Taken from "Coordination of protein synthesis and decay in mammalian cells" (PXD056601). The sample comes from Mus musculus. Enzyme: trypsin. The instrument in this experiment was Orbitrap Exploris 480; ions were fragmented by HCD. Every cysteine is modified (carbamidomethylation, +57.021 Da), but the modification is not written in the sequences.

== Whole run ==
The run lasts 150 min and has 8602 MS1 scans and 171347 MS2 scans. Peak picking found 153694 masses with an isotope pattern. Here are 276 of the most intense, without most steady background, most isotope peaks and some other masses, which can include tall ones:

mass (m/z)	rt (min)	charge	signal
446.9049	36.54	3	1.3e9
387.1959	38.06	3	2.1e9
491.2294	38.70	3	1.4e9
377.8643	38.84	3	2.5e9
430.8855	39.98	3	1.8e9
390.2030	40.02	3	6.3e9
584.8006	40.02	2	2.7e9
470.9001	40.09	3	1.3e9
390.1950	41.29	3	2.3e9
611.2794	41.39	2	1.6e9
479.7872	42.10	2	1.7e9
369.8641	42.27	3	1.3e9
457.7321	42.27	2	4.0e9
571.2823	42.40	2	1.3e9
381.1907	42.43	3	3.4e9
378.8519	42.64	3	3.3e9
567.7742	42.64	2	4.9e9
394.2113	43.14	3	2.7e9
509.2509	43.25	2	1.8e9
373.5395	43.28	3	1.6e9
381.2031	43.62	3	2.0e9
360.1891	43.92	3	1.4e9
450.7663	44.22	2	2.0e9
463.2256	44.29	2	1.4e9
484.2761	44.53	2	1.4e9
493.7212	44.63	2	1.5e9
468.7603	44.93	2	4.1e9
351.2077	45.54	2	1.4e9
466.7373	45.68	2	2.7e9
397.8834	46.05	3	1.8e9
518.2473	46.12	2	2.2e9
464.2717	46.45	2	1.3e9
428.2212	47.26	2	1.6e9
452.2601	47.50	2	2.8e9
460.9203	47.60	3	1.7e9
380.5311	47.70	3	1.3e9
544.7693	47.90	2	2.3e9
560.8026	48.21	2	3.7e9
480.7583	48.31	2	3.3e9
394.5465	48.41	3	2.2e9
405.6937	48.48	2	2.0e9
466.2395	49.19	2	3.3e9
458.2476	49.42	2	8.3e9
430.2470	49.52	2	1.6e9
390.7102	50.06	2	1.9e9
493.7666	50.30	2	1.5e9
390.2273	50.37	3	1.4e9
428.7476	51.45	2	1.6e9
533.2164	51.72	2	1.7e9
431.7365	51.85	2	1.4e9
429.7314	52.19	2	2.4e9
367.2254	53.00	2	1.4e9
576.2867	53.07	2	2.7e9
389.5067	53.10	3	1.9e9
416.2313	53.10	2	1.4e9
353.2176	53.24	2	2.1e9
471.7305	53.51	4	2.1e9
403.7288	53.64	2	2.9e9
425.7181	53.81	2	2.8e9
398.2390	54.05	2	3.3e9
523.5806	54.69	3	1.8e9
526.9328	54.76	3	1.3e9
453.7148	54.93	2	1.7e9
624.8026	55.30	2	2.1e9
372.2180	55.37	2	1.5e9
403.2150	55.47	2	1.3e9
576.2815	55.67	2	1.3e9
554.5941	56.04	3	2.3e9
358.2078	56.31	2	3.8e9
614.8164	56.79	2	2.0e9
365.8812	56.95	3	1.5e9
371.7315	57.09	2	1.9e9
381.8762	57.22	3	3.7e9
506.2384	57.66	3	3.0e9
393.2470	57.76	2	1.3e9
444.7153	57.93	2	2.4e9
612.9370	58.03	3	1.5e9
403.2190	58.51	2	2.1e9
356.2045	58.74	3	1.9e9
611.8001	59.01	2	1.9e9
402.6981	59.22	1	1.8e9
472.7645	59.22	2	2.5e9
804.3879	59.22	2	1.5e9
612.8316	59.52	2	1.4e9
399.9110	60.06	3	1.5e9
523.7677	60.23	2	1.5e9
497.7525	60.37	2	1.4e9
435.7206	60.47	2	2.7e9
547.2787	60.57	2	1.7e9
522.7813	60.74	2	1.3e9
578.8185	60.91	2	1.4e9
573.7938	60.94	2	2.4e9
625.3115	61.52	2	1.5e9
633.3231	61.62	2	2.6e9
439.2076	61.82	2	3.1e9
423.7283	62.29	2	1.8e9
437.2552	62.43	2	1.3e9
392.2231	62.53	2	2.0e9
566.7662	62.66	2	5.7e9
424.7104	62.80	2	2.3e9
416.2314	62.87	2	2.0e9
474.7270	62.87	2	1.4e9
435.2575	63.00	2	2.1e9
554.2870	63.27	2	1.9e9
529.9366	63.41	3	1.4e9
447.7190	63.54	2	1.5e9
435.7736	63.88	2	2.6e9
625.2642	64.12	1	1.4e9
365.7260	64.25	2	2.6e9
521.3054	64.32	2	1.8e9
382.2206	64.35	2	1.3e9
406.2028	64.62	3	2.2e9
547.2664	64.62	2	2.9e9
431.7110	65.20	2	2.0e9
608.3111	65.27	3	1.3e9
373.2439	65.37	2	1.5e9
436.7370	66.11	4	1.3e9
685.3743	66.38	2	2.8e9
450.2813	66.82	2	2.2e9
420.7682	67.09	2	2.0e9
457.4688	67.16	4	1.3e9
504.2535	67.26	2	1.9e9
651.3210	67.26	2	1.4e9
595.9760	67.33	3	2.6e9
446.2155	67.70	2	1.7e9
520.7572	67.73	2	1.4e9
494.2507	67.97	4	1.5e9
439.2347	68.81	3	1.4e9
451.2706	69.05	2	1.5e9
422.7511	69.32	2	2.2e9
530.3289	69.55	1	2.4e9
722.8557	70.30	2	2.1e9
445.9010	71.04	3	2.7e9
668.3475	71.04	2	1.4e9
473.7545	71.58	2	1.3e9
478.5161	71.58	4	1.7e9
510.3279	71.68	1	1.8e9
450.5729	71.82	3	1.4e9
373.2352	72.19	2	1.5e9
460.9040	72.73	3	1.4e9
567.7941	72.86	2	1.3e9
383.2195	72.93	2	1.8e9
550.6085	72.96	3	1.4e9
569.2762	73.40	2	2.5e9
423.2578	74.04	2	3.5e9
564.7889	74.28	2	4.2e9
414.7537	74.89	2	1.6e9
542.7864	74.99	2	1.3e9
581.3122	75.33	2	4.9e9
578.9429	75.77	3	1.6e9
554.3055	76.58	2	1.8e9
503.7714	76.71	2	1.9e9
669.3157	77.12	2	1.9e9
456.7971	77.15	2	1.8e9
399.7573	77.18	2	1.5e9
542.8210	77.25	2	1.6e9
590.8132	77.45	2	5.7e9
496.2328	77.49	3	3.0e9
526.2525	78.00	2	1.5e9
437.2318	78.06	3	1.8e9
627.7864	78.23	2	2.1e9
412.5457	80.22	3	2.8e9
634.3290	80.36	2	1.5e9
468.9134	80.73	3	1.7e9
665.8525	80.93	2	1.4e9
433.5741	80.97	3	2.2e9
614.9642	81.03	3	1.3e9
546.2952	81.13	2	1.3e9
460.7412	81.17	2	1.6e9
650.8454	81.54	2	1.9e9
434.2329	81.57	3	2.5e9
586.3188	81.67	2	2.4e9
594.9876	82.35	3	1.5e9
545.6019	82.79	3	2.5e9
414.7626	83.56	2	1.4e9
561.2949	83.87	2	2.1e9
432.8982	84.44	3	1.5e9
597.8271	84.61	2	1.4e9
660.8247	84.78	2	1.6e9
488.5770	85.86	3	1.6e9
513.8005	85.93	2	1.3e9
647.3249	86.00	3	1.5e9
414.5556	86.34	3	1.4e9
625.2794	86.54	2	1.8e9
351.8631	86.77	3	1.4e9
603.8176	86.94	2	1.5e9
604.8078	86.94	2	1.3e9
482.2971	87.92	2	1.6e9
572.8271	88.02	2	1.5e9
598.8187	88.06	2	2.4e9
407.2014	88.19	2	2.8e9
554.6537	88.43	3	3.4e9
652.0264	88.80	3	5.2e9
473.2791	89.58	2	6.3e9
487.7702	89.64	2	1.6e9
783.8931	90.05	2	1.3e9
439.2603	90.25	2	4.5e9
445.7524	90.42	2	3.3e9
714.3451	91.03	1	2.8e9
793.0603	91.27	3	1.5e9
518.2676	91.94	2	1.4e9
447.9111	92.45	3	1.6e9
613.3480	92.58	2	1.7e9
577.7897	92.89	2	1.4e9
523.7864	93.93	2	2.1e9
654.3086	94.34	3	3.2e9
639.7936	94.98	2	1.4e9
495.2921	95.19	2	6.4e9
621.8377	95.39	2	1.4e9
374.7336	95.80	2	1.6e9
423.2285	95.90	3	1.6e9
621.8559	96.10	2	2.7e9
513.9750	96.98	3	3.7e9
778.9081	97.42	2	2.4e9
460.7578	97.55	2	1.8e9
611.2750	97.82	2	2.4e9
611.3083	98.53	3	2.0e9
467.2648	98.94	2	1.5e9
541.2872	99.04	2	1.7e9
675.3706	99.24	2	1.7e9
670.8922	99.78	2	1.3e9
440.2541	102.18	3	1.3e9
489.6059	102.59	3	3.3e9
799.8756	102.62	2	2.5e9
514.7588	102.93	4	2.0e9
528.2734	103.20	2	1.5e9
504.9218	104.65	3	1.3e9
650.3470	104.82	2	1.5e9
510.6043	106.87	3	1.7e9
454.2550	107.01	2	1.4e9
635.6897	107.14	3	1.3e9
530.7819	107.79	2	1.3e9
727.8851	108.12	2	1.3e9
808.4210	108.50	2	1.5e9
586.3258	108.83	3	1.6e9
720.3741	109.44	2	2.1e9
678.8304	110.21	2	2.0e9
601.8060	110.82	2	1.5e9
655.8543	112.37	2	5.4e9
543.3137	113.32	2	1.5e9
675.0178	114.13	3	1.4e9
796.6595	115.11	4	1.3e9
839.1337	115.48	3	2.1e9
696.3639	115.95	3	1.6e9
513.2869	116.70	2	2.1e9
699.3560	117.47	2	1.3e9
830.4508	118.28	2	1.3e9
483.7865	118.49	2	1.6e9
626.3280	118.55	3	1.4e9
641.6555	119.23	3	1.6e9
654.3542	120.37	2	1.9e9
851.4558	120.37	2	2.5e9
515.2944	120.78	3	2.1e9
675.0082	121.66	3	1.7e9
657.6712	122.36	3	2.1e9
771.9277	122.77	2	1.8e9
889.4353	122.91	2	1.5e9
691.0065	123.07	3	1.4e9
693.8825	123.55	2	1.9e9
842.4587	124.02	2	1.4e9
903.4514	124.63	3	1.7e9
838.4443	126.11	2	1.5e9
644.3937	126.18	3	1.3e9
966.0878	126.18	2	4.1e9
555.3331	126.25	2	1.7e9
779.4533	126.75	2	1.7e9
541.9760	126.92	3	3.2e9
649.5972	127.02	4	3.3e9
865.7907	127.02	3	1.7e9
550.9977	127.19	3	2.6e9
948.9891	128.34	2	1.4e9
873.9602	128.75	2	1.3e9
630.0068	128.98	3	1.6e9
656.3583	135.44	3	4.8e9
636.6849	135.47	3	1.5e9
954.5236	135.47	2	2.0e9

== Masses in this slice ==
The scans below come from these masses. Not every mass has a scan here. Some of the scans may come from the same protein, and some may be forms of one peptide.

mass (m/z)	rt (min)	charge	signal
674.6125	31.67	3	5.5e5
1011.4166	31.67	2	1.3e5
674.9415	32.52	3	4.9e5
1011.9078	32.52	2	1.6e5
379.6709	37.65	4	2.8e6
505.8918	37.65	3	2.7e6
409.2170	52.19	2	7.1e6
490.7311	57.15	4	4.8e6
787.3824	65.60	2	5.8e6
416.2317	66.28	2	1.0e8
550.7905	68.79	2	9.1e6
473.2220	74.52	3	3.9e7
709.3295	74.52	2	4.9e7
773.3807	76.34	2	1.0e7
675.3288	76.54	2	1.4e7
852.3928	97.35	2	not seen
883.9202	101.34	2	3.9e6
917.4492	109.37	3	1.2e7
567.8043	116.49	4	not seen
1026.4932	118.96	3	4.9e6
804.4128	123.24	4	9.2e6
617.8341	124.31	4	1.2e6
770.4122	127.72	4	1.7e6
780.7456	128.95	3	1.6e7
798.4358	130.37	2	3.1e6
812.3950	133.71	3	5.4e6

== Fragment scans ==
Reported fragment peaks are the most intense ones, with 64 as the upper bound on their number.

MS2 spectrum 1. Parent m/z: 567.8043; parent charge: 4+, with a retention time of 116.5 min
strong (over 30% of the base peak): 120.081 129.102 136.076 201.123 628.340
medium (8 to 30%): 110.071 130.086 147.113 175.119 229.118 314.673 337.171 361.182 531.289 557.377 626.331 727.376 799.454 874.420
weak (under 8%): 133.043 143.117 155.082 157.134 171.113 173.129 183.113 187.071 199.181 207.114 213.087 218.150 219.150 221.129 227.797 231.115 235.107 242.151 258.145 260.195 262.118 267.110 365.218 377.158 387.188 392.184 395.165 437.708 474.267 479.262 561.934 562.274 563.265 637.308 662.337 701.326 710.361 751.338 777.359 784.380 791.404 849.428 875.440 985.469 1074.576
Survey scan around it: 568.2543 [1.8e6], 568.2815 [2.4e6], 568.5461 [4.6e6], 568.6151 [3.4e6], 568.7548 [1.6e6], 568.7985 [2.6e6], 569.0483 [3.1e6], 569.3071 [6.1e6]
Peaks accounted for: imm(H) 110.071; y1-H2O 129.102; y1-NH3 130.086; y1 147.113; y2-H2O 258.145; b2 267.110; b3-H2O 377.158; y3-H2O 387.188; b3 395.165; b6 751.338; y7 799.454
Top candidate: EHQLQDLLQNHLPALLEEK, probability 0.90
Protein: Kinesin-like protein KIF16B (Kif16b, B1AVY7)

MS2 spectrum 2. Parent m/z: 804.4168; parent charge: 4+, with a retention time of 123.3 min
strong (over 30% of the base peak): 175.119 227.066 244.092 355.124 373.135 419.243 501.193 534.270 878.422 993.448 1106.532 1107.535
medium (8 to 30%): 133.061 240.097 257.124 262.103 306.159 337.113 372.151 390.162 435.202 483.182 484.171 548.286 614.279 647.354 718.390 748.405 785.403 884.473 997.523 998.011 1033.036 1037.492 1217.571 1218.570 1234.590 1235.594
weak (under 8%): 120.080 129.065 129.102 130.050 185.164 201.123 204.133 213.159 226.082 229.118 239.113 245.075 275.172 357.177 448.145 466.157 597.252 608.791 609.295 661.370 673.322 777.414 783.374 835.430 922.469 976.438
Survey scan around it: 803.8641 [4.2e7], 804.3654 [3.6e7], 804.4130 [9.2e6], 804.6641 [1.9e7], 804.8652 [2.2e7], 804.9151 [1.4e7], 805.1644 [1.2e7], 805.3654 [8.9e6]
Peaks accounted for: y1-H2O 129.102; a2 185.164; y2 204.133; b2 213.159; y3 275.172; y4 435.202; y5 548.286; y6 661.370; y7 748.405; b13^2 777.414; b7 785.403; y8 835.430; b8 884.473; y9 922.469; b17^2 997.523; b18^2 1033.036; y10 1037.492
Top candidate: VLEKDAEVIVDWRPLDDALDSSSILCAGK, probability 0.90
Protein: TBC1 domain family member 15 (Tbc1d15, Q9CXF4)

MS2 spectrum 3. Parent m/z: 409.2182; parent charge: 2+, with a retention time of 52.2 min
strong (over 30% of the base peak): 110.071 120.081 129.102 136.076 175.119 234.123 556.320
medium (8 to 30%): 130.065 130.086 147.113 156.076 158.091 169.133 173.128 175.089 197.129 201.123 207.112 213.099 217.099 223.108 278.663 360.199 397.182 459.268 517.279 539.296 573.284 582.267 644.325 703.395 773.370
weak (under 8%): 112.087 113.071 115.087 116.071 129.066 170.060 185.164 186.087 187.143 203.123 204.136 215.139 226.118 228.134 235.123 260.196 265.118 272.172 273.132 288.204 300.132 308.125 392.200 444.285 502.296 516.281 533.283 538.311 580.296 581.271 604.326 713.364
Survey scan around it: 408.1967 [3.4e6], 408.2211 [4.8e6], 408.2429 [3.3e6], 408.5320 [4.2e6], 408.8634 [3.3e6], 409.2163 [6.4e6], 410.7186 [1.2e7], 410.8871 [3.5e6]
Peaks accounted for: imm(R-NH3) 112.087; imm(F) 120.081; y1-NH3 158.091; y1 175.119; a2 234.123; y5^2 278.663; y3 360.199; y4 459.268; y5-NH3 539.296; y5 556.320; y6 703.395
Top candidate: NFPVGQR, probability 0.99
Protein: Cleavage and polyadenylation specificity factor subunit 1 (Cpsf1, Q9EPU4)

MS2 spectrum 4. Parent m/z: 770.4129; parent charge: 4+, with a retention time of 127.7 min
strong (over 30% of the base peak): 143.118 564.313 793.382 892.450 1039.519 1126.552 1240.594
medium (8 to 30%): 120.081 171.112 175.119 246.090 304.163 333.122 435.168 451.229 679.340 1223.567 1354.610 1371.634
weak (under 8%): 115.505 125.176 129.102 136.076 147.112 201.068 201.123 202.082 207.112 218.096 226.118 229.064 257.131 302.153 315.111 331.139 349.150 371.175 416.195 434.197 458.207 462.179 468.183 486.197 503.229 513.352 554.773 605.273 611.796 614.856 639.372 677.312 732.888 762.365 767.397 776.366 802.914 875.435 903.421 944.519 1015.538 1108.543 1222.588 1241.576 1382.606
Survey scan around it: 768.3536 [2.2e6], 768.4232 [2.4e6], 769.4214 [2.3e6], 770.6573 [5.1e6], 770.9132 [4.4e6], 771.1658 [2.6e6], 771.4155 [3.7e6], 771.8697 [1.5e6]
Peaks accounted for: y1-H2O 129.102; y1 147.112; b14^2 732.888; b15-H2O^2 767.397; b16-H2O^2 802.914; y8 944.519; y9 1015.538; y10-NH3 1126.552
Top candidate: SPASIEELRPLEAASAILSQADNEQVVLK, probability 0.60; or something unlisted, probability 0.40
Protein: Guanine nucleotide-binding protein-like 3 (Gnl3, Q8CI11), if the peptide is right

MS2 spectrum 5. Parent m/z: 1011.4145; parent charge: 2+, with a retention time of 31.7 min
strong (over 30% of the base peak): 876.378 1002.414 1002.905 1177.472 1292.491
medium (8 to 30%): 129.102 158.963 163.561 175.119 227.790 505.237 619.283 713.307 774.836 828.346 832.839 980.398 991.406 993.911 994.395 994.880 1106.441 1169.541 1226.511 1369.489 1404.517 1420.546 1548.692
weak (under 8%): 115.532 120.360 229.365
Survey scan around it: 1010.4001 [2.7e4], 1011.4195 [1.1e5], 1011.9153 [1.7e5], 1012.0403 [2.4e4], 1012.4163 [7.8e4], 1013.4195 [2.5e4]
Peaks accounted for: y1 175.119; y5 505.237; y6 619.283; b6-NH3 713.307; y14^2 774.836; b7-NH3 828.346; y8 876.378; y9 991.406; prec-H2O^2 1002.414; prec-NH3^2 1002.905; y10 1106.441; y11 1177.472; y12 1292.491; y13 1420.546
Top candidate: QTEDKQDADDQENGSGER, probability 0.99
Protein: Guanine nucleotide-binding protein-like 3 (Gnl3, Q8CI11)

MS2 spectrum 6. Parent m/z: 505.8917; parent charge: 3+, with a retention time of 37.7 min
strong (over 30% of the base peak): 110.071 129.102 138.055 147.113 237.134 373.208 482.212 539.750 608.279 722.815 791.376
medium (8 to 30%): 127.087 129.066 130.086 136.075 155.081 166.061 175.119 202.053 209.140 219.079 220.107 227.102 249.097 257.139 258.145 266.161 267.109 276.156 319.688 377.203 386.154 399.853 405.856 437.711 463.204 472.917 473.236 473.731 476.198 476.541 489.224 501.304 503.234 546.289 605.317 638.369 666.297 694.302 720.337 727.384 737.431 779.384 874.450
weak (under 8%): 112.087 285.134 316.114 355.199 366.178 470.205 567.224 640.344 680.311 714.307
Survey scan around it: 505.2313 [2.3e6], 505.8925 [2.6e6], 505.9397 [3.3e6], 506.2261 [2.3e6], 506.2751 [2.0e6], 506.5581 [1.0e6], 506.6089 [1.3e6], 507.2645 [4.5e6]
Peaks accounted for: imm(H) 110.071; imm(R-NH3) 112.087; b2 129.066; y1 175.119; y11^3 463.204; y12^3 482.212; y7^2 489.224; y8^2 539.750; y4 546.289; y9^2 608.279; y11^2 694.302; y12-NH3^2 714.307; y12^2 722.815
Top candidate: AGGDHTCRDELER, probability 0.99
Protein: Kinesin-like protein KIF16B (Kif16b, B1AVY7)
Looks chimeric with: VHEHYLVHKPEK, charge 3, m/z 505.94; its peaks: y1 147.113; b2 237.134; y2 276.156; b3 366.178; y3 373.208; y4 501.304; b4 503.234; b5 666.297; y6 737.431; b6 779.384

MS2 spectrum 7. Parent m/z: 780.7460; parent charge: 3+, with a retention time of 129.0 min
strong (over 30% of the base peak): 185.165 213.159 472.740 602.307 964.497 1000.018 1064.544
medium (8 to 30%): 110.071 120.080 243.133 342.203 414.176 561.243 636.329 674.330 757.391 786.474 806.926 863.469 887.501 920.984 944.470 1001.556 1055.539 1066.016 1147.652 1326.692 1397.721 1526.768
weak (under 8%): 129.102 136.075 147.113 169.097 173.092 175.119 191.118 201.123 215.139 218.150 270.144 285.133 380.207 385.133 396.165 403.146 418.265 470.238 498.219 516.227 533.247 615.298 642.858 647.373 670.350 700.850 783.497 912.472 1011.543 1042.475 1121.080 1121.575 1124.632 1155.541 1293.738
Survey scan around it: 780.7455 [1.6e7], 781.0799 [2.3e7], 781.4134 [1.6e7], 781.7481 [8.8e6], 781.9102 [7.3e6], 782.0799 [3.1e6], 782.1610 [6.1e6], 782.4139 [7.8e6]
Peaks accounted for: y1 175.119; a2 185.165; b2 213.159; internal IE-CO 215.139; internal IE 243.133; b3 342.203; internal EASD 403.146; y8^2 472.740; y5 602.307; b6 615.298; y11^2 636.329; y12^2 700.850; y13^2 757.391; y14^2 806.926; y15^2 863.469; y16-NH3^2 912.472; y16^2 920.984; y8 944.470; y17^2 964.497; y18^2 1000.018; y9-NH3 1042.475; y19-H2O^2 1055.539; y19^2 1064.544; y20^2 1121.080; y20^2 iso1 1121.575
Top candidate: VIEASDIVLEVLDARDPLGCR, probability 0.99
Protein: Guanine nucleotide-binding protein-like 3 (Gnl3, Q8CI11)

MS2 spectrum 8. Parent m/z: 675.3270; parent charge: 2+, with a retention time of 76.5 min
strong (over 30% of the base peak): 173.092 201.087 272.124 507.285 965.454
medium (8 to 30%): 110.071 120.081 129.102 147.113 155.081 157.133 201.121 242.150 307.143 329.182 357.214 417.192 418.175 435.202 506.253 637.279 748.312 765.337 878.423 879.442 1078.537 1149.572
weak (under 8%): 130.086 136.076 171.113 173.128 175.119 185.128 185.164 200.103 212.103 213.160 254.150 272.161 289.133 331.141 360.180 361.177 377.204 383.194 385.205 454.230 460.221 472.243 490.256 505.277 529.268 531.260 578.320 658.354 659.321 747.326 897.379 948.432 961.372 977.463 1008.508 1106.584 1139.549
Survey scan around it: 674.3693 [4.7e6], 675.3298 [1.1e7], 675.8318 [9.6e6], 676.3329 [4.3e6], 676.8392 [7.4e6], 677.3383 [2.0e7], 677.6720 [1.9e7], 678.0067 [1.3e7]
Peaks accounted for: y1-H2O 129.102; y1-NH3 130.086; y1 147.113; internal AI-CO 157.133; a2 173.092; internal IS-CO 173.128; internal AI 185.128; internal AQ 200.103; b2 201.087; internal IS 201.121; internal LQ 242.150; internal AIS-H2O 254.150; b3 272.124; internal AIS 272.161; y2-H2O 289.133; y2 307.143; internal SLQ 329.182; internal QMA 331.141; a4 357.214; b4 385.205; y3-H2O 417.192; y3-NH3 418.175; y3 435.202; b5-H2O 454.230; internal SLQM 460.221; b5 472.243; y9-NH3^2 531.260; y5 637.279; y6-NH3 748.312; y6 765.337; y7 878.423; y8-NH3 948.432; y8 965.454; y9 1078.537; y10 1149.572
Top candidate: AEAISLQMAQCK, probability 0.90
Protein: TBC1 domain family member 15 (Tbc1d15, Q9CXF4)

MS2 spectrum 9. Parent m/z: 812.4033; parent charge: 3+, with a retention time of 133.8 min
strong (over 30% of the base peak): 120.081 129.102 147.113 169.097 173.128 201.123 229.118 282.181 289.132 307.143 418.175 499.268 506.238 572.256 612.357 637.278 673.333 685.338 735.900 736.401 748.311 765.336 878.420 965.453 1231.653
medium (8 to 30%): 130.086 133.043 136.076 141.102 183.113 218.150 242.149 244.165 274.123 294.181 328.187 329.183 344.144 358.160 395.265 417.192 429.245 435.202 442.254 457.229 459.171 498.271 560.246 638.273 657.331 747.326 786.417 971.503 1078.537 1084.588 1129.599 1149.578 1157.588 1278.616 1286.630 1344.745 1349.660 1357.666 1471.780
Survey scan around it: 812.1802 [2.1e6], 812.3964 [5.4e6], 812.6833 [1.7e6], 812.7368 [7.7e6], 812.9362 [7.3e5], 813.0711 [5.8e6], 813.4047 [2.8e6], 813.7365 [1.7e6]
Against scan 8, this peptide measures about 1085.55 Da heavier. The peaks in common include scan 8's y2, y3, y5, y6, y7, y8, y9 and y10. Shifted by that mass: scan 8's b2 to 1286.630 (b11 here), b3 to 1357.666 (b12 here).
Peaks accounted for: y1-H2O 129.102; y1-NH3 130.086; imm(C(cam)) 133.043; y1 147.113; a2 201.123; b2 229.118; internal LQ 242.149; internal LC 274.123; y2-H2O 289.132; y2 307.143; b3 328.187; internal KAE 329.183; internal DVE 344.144; internal EDI 358.160; y3-H2O 417.192; y3-NH3 418.175; y3 435.202; b4 457.229; internal DVED 459.171; y4 506.238; b5 572.256; y5 637.278; b6 685.338; y6-NH3 748.311; y6 765.336; y7 878.420; y8 965.453; y9 1078.537; a10 1129.599; y10 1149.578; b10 1157.588; y11 1278.616; b11 1286.630; y12 1349.660; b12 1357.666
Top candidate: IDVEDILCKAEAISLQMAQCK, probability 0.99
Protein: TBC1 domain family member 15 (Tbc1d15, Q9CXF4)

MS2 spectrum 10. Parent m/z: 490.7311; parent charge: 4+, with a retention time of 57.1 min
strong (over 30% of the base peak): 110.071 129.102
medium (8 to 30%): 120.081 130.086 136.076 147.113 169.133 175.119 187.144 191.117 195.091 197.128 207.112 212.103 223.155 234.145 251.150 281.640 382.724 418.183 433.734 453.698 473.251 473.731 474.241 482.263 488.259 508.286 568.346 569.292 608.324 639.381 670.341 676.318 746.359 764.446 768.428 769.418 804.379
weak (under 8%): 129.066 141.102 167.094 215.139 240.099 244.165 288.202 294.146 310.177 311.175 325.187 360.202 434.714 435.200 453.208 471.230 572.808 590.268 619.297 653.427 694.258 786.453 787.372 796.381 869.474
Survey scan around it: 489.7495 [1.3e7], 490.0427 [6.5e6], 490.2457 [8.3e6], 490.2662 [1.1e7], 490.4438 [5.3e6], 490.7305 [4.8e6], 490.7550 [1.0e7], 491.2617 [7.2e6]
Peaks accounted for: imm(H) 110.071; y1 175.119; a2 223.155; b2 251.150; y3 360.202; b7^2 418.183; b4-H2O 435.200; b4 453.208; b8^2 453.698; y4 488.259; b5 590.268; y5 619.297; y6 676.318; y7 804.379
Top candidate: HLN(+0.98)SHMNALHQGMQANR, probability 0.95
Protein: Glucose-6-phosphate 1-dehydrogenase X (G6pdx, Q00612)

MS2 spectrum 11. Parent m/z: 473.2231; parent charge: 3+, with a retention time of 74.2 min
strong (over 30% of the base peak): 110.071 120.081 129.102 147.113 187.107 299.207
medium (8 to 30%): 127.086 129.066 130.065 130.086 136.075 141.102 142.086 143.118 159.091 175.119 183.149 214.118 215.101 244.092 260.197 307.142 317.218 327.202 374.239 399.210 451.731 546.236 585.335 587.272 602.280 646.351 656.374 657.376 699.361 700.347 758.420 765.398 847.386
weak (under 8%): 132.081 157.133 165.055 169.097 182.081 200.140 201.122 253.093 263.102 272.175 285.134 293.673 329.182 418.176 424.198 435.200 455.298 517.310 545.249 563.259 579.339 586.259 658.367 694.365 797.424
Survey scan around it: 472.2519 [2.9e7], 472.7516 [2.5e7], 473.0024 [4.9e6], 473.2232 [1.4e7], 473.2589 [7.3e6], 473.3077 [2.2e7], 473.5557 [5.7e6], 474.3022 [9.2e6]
Peaks accounted for: imm(H) 110.071; imm(F) 120.081; y1-H2O 129.102; y1-NH3 130.086; y1 147.113; a2 187.107; b2 215.101; internal AGD 244.092; y2 307.142; y3-NH3 418.176; y6^2 424.198; y3 435.200; y4-H2O 545.249; y4-NH3 546.236; y4 563.259; y10^2 602.280; y6 847.386
Top candidate: DVAGDIFHQQCK, probability 0.99
Protein: Glucose-6-phosphate 1-dehydrogenase X (G6pdx, Q00612)

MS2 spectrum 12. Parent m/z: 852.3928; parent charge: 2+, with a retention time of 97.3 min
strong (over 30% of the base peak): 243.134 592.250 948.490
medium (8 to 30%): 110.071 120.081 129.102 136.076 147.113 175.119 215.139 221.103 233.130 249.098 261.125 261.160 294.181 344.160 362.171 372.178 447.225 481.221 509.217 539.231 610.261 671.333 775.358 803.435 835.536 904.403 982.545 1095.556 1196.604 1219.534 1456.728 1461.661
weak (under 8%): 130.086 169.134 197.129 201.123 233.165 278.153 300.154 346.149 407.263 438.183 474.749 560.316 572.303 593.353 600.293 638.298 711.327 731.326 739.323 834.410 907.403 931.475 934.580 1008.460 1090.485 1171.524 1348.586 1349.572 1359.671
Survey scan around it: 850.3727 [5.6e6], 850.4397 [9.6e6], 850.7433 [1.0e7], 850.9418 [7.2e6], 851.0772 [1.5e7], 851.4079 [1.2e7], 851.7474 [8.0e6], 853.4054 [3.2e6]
Peaks accounted for: imm(H) 110.071; y1-H2O 129.102; y1-NH3 130.086; y1 147.113; a2 215.139; b2 243.134; y2-NH3 261.125; y2 278.153; internal ELE 372.178; y3 438.183; y4 539.231; y9^2 610.261; y5 638.298; y11^2 731.326; y6 775.358; y7 904.403; y8 1090.485; y9 1219.534; y10 1348.586; y11 1461.661
Top candidate: IELEEWEHVTCMK, probability 0.99
Protein: Cleavage and polyadenylation specificity factor subunit 1 (Cpsf1, Q9EPU4)

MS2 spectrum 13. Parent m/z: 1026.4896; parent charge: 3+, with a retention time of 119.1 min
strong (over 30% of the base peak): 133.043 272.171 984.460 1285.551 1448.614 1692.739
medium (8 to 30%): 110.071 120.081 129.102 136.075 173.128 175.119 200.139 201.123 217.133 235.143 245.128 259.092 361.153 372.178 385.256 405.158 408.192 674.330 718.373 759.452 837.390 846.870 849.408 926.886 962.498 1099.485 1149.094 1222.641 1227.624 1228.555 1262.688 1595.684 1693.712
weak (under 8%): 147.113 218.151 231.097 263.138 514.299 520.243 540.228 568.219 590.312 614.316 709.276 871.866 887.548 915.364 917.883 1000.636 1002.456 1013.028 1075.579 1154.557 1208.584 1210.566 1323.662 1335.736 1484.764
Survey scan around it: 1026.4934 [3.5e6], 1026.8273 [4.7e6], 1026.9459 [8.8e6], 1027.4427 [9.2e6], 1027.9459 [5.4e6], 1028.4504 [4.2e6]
Peaks accounted for: imm(H) 110.071; imm(F) 120.081; y1-H2O 129.102; imm(Y) 136.075; y1 147.113; y2-H2O 200.139; y2-NH3 201.123; y2 218.151; a2 231.097; b2 259.092; b3 372.178; y6 590.312; y8 718.373; y9 849.408; b15^2 871.866; y10 962.498; y19^2 1013.028; y11 1075.579; y12 1222.641; y13 1335.736
Top candidate: EELYQGDAFHQADTHIFIIMGASGDLAK, probability 0.90
Protein: Glucose-6-phosphate 1-dehydrogenase X (G6pdx, Q00612)
Looks chimeric with: SLCPFYGEDFYCEIPR, charge 2, m/z 1026.94; its peaks: y1 175.119; y2 272.171; b3 361.153; y3 385.256; y4 514.299; y5 674.330; y6 837.390; y7 984.460; y8 1099.485; y10 1285.551; y11 1448.614; y12 1595.684; y13 1692.739

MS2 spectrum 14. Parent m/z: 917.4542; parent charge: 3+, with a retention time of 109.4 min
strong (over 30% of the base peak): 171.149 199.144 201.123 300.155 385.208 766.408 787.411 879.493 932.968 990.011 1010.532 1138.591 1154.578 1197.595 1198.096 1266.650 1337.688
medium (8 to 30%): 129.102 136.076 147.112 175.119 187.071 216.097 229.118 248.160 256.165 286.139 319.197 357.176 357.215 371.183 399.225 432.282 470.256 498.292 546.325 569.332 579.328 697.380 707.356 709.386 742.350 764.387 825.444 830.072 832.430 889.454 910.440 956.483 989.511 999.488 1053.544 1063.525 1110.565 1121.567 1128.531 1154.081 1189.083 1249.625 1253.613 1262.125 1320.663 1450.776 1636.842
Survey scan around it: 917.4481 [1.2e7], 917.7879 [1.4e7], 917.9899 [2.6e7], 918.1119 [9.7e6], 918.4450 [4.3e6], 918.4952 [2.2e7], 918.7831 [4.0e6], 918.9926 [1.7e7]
Peaks accounted for: imm(Y) 136.076; y1 175.119; a2 201.123; b2 229.118; b3 357.176; y4 579.328; y11^2 707.356; y13^2 832.430; y14^2 889.454; y15^2 932.968; y16^2 989.511; y16^2 iso1 990.011; y17^2 1053.544; y18^2 1110.565; y19^2 1154.081; y19^2 iso1 1154.578; y20-NH3^2 1189.083; y20^2 1197.595; b21-H2O^2 1198.096
Top candidate: DLQSSNQLSNHISSLFREDQIYR, probability 0.99
Protein: Glucose-6-phosphate 1-dehydrogenase X (G6pdx, Q00612) (or a close relative)
Looks chimeric with: VVGELAQQMIGYNLATK, charge 2, m/z 917.99; its peaks: y1 147.112; b2 199.144; y2 248.160; b3 256.165; y3 319.197; b4 385.208; y4 432.282; b5 498.292; y5 546.325; b6 569.332; y6 709.386; y7 766.408; b8 825.444; y8 879.493; b9 956.483; y9 1010.532; y10 1138.591; y11 1266.650; y12 1337.688; y13 1450.776; y15 1636.842

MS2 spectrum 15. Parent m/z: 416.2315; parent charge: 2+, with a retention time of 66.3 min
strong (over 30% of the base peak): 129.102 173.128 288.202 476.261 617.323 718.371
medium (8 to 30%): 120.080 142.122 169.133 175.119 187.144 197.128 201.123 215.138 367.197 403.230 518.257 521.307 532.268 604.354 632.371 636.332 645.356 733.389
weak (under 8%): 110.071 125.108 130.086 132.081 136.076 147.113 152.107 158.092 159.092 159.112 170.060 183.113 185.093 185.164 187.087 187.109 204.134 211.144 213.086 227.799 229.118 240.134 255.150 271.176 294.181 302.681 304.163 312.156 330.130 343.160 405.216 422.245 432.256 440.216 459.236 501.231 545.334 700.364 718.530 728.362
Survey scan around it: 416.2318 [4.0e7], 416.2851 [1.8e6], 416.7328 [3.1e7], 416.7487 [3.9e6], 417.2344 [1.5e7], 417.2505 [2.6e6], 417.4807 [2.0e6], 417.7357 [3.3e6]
Peaks accounted for: y1-NH3 158.092; internal TV-CO 173.128; y1 175.119; internal TV-H2O 183.113; a2 187.144; b2-H2O 197.128; internal TV 201.123; b2 215.138; internal DI 229.118; y2-NH3 271.176; y2 288.202; internal VDD 330.130; y3 403.230; y4-NH3 501.231; y4 518.257; y5 617.323; y6-H2O 700.364; y6 718.371
Top candidate: LTVDDIR, probability 0.95
Protein: Glucose-6-phosphate 1-dehydrogenase X (G6pdx, Q00612)

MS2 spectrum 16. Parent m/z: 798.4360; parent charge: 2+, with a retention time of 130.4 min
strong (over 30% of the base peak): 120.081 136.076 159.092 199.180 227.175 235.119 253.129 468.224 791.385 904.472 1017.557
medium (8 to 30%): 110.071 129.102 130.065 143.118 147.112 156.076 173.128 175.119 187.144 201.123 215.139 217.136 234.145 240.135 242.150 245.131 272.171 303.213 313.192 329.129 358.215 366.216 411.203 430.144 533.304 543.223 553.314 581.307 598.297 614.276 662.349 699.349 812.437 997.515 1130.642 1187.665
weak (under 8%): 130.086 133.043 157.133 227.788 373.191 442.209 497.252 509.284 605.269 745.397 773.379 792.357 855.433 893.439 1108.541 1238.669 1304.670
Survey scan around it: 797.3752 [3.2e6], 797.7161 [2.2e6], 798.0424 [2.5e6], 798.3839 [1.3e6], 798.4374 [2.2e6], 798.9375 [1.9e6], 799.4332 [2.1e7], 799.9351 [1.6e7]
Peaks accounted for: imm(H) 110.071; y1 156.076; a2 199.180; b2 227.175; y2-H2O 235.119; y2 253.129; b3 358.215; y3 366.216; internal MLQ 373.191; y4 497.252; y5 598.297; y6 699.349; y7 812.437; y9 997.515; y10-NH3 1108.541; y11 1238.669
Top candidate: LLMLQNALTTMLPH, probability 0.99
Protein: Cleavage and polyadenylation specificity factor subunit 1 (Cpsf1, Q9EPU4)

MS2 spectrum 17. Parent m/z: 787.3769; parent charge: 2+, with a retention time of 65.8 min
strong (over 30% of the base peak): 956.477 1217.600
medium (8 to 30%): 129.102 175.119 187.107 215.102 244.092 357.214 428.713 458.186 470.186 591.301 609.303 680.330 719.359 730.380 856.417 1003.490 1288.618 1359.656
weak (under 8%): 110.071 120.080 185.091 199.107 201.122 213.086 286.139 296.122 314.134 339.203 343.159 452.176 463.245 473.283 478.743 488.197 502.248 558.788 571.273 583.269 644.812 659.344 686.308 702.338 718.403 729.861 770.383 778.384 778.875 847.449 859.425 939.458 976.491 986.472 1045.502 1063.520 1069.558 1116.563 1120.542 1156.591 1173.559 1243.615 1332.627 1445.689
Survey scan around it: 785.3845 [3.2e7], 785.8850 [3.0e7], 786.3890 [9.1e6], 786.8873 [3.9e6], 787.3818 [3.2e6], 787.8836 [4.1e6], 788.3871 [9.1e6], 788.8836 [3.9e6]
Compared with scan 11, the neutral mass is about 156.09 Da heavier. The peaks in common include scan 11's b2. Moved by the same mass, divided by the ion's charge: scan 11's y2 to 463.245 (y3 here), y3 to 591.301 (y4 here), y4 to 719.359 (y5 here), y6 to 1003.490 (y7 here), y6^2 to 502.248 (y7^2 here).
Peaks accounted for: imm(H) 110.071; imm(F) 120.080; y1 175.119; a2 187.107; b2 215.102; internal AGD 244.092; b3 286.139; b4 343.159; y6^2 428.713; b5 458.186; y3 463.245; y7^2 502.248; y8^2 558.788; b6 571.273; y4 591.301; y10^2 644.812; y11^2 680.330; y5-NH3 702.338; y5 719.359; y12^2 729.861; y6 856.417; y7 1003.490; y8 1116.563; y10 1288.618; y11 1359.656
Top candidate: DVAGDIFHQQCKR, probability 0.99
Protein: Glucose-6-phosphate 1-dehydrogenase X (G6pdx, Q00612)

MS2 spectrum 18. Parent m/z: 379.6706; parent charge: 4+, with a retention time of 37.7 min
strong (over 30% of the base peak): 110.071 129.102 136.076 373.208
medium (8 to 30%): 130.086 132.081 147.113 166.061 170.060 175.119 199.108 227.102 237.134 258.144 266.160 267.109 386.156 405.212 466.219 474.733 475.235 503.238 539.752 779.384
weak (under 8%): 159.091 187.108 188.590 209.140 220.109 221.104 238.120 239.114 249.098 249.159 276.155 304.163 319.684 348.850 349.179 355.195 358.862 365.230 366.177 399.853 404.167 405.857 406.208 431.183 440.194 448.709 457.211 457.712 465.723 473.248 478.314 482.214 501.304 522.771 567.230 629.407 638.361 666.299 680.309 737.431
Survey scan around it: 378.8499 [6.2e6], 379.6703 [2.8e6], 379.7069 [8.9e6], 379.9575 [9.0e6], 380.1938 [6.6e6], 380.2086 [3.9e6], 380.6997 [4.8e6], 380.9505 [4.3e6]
Same neutral mass as scan 6, in a different charge state and at about the same time. Shared peaks include that scan's y1, y8^2 and y12^3.
Peaks accounted for: imm(H) 110.071; y1 175.119; y2 304.163; y9^3 405.857; y12^3 482.214; y8^2 539.752
Top candidate: AGGDHTCRDELER, probability 0.90
Protein: Kinesin-like protein KIF16B (Kif16b, B1AVY7)
Looks chimeric with: VHEHYLVHKPEK, charge 4, m/z 379.71; its peaks: y1 147.113; b2 237.134; y2 276.155; b3 366.177; y3 373.208; y4 501.304; b4 503.238; y5 638.361; b5 666.299; y6 737.431; b6 779.384

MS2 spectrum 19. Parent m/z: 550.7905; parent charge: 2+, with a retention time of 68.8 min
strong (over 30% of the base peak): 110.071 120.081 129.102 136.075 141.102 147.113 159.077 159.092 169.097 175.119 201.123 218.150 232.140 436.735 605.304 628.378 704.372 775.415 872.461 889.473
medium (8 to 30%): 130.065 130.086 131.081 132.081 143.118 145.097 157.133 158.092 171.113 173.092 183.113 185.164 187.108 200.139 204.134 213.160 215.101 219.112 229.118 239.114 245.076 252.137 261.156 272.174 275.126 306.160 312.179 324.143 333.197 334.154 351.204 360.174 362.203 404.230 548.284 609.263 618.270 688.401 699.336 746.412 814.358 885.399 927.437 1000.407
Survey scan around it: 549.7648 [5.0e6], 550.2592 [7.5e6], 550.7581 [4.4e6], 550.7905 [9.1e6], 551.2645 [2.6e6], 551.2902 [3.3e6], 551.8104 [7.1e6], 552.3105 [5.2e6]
Peaks accounted for: y1-H2O 129.102; y1-NH3 130.086; y1 147.113; imm(W) 159.092; y2-NH3 187.108; a2 201.123; y2 204.134; b2 229.118; y3 261.156; y4 362.203; y9^2 436.735; y5 548.284; y6 605.304; y7 704.372; y8 775.415; y9 872.461
Top candidate: VEPAVGWTGGK, probability 0.99
Protein: Cleavage and polyadenylation specificity factor subunit 1 (Cpsf1, Q9EPU4)

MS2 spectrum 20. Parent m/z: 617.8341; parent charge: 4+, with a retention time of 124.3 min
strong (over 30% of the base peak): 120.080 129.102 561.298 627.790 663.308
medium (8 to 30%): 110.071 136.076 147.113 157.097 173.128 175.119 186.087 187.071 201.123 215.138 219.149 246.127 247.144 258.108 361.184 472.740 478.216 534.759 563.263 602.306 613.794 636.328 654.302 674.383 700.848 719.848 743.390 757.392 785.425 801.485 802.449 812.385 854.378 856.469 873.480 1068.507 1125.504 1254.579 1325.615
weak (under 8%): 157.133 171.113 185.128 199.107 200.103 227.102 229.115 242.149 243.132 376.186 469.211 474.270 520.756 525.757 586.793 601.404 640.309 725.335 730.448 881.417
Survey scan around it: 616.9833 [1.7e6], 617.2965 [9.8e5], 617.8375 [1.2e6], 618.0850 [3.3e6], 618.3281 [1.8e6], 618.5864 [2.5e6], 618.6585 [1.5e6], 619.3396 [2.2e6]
Compared with scan 7, this peptide measures about 128.09 Da heavier. Shared peaks include that scan's y1, y5, y8^2, y11^2, y12^2 and y13^2. Shifted by that mass: scan 7's b6 to 743.390 (b7 here).
Peaks accounted for: y1 175.119; y8^2 472.740; y10^2 586.793; y5 602.306; y11^2 636.328; y12^2 700.848; b7 743.390; y13^2 757.392; b8 856.469
Top candidate: KVIEASDIVLEVLDARDPLGCR, probability 0.90
Protein: Guanine nucleotide-binding protein-like 3 (Gnl3, Q8CI11)

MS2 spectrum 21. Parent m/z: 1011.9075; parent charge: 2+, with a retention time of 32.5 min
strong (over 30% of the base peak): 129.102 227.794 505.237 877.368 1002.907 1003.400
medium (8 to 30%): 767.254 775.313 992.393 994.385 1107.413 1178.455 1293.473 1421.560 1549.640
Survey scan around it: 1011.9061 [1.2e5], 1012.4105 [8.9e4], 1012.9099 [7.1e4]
Against scan 5, the neutral mass is about 0.99 Da heavier. The peaks in common include that scan's y5. Shifted by that mass: that scan's y8 to 877.368, y9 to 992.393, y10 to 1107.413, y11 to 1178.455, y12 to 1293.473.
Peaks accounted for: y5 505.237; y14^2 775.313; y8 877.368; y9 992.393; prec-H2O^2 1002.907; prec-NH3^2 1003.400; y10 1107.413; y11 1178.455; y12 1293.473; y13 1421.560; y14 1549.640
Top candidate: QTEDKQDADDQEN(+0.98)GSGER, probability 0.90
Protein: Guanine nucleotide-binding protein-like 3 (Gnl3, Q8CI11)

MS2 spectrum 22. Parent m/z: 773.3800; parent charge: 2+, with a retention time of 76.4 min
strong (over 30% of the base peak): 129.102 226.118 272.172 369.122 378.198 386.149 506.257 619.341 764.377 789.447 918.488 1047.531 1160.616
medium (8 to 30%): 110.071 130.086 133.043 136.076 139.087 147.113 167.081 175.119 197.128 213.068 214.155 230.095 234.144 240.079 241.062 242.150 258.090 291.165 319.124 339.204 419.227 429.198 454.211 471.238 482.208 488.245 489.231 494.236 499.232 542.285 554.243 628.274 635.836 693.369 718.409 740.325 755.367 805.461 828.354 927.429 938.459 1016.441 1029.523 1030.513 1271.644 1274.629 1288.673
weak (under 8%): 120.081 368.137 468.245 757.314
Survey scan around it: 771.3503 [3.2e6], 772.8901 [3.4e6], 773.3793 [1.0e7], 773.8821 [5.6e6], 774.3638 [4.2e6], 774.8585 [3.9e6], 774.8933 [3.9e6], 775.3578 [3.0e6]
Peaks accounted for: y1-H2O 129.102; y1-NH3 130.086; a1 133.043; y1 147.113; internal QI-CO 214.155; internal PQ 226.118; a2 230.095; y2 234.144; b2-H2O 240.079; internal QI 242.150; b2 258.090; y3 291.165; internal PQI 339.204; b3-H2O 368.137; b3-NH3 369.122; y4 378.198; b3 386.149; internal EEAV 429.198; internal PQIE 468.245; a4 471.238; b4-NH3 482.208; y5-H2O 488.245; y5-NH3 489.231; b4 499.232; y5 506.257; y6 619.341; b5 628.274; y12-H2O^2 635.836; y13^2 693.369; y7 718.409; b6 757.314; prec-H2O^2 764.377; y8 789.447; b7 828.354; y9 918.488; b8 927.429; y10-H2O 1029.523; y10-NH3 1030.513; y10 1047.531; y11 1160.616; y12-NH3 1271.644; y12 1288.673
Top candidate: CPQIEEAVIQSGSK, probability 0.99
Protein: Guanine nucleotide-binding protein-like 3 (Gnl3, Q8CI11)

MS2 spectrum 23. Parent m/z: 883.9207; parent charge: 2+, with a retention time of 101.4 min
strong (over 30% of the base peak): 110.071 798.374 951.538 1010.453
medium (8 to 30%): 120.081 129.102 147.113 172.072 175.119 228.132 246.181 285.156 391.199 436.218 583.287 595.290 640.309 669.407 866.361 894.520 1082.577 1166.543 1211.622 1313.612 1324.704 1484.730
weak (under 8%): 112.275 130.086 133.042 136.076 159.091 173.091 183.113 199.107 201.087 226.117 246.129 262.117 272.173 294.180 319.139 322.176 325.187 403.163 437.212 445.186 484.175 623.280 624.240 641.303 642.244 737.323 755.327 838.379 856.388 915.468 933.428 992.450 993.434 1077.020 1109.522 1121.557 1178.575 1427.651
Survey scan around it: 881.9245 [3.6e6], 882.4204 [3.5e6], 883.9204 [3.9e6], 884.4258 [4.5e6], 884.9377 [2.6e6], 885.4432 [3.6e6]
Peaks accounted for: imm(F) 120.081; y1 175.119; a2 199.107; internal NFG 319.139; b3-H2O 322.176; internal PLN 325.187; b4-H2O 436.218; b5-H2O 583.287; b6-H2O 640.309; y8 798.374; y10-H2O 992.450; y10-NH3 993.434; y10 1010.453; y11 1109.522; y12 1166.543; y13 1313.612; y14 1427.651
Top candidate: EPLNFGVPDGSTGFSSR, probability 0.90
Protein: Receptor-binding cancer antigen expressed on SiSo cells (Ebag9, Q9D0V7)

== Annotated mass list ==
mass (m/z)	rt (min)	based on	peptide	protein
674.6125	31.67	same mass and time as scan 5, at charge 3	QTEDKQDADDQENGSGER	Gnl3
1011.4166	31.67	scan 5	QTEDKQDADDQENGSGER	Gnl3
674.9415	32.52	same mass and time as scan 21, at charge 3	QTEDKQDADDQEN(+0.98)GSGER	Gnl3
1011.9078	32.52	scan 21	QTEDKQDADDQEN(+0.98)GSGER	Gnl3
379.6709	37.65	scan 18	AGGDHTCRDELER	Kif16b
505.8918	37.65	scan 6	AGGDHTCRDELER	Kif16b
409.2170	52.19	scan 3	NFPVGQR	Cpsf1
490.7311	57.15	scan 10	HLN(+0.98)SHMNALHQGMQANR	G6pdx
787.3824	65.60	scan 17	DVAGDIFHQQCKR	G6pdx
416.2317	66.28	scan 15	LTVDDIR	G6pdx
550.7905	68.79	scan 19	VEPAVGWTGGK	Cpsf1
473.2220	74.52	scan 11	DVAGDIFHQQCK	G6pdx
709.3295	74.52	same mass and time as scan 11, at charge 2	DVAGDIFHQQCK	G6pdx
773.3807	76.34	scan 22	CPQIEEAVIQSGSK	Gnl3
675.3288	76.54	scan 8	AEAISLQMAQCK	Tbc1d15
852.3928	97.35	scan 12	IELEEWEHVTCMK	Cpsf1
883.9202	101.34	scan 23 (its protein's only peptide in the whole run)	EPLNFGVPDGSTGFSSR	Ebag9 (rests on one peptide)
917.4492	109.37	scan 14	DLQSSNQLSNHISSLFREDQIYR	G6pdx (or a close relative)
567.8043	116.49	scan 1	EHQLQDLLQNHLPALLEEK	Kif16b
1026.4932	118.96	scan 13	EELYQGDAFHQADTHIFIIMGASGDLAK	G6pdx
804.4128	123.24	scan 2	VLEKDAEVIVDWRPLDDALDSSSILCAGK	Tbc1d15
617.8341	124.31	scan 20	KVIEASDIVLEVLDARDPLGCR	Gnl3
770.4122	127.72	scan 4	SPASIEELRPLEAASAILSQADNEQVVLK (uncertain)	Gnl3, if the peptide is right
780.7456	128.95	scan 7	VIEASDIVLEVLDARDPLGCR	Gnl3
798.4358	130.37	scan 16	LLMLQNALTTMLPH	Cpsf1
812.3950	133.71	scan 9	IDVEDILCKAEAISLQMAQCK	Tbc1d15

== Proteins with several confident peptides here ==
- Scans 1, 6 and 18: 2 peptides of Kinesin-like protein KIF16B (Kif16b, B1AVY7). These scans cover residues 808-820 and 903-921 of its 1312 residues.
- Scans 2, 8 and 9: 3 peptides of TBC1 domain family member 15 (Tbc1d15, Q9CXF4). These scans cover residues 40-68 and 581-601 of its 671 residues.
- Scans 3, 12, 16 and 19: 4 peptides of Cleavage and polyadenylation specificity factor subunit 1 (Cpsf1, Q9EPU4). These scans cover residues 424-434, 808-814, 1090-1102 and 1357-1370 of its 1441 residues.
- Scans 5, 7, 20, 21 and 22: 4 peptides of Guanine nucleotide-binding protein-like 3 (Gnl3, Q8CI11). These scans cover residues 134-169 and 471-488 of its 538 residues. Scan 4 may belong here too.
- Scans 10, 11, 13, 14, 15 and 17: 6 peptides of Glucose-6-phosphate 1-dehydrogenase X (G6pdx, Q00612). These scans cover residues 18-45, 75-81, 120-136, 176-198 and 375-387 of its 515 residues. 1 of the peptides could also come from a close relative.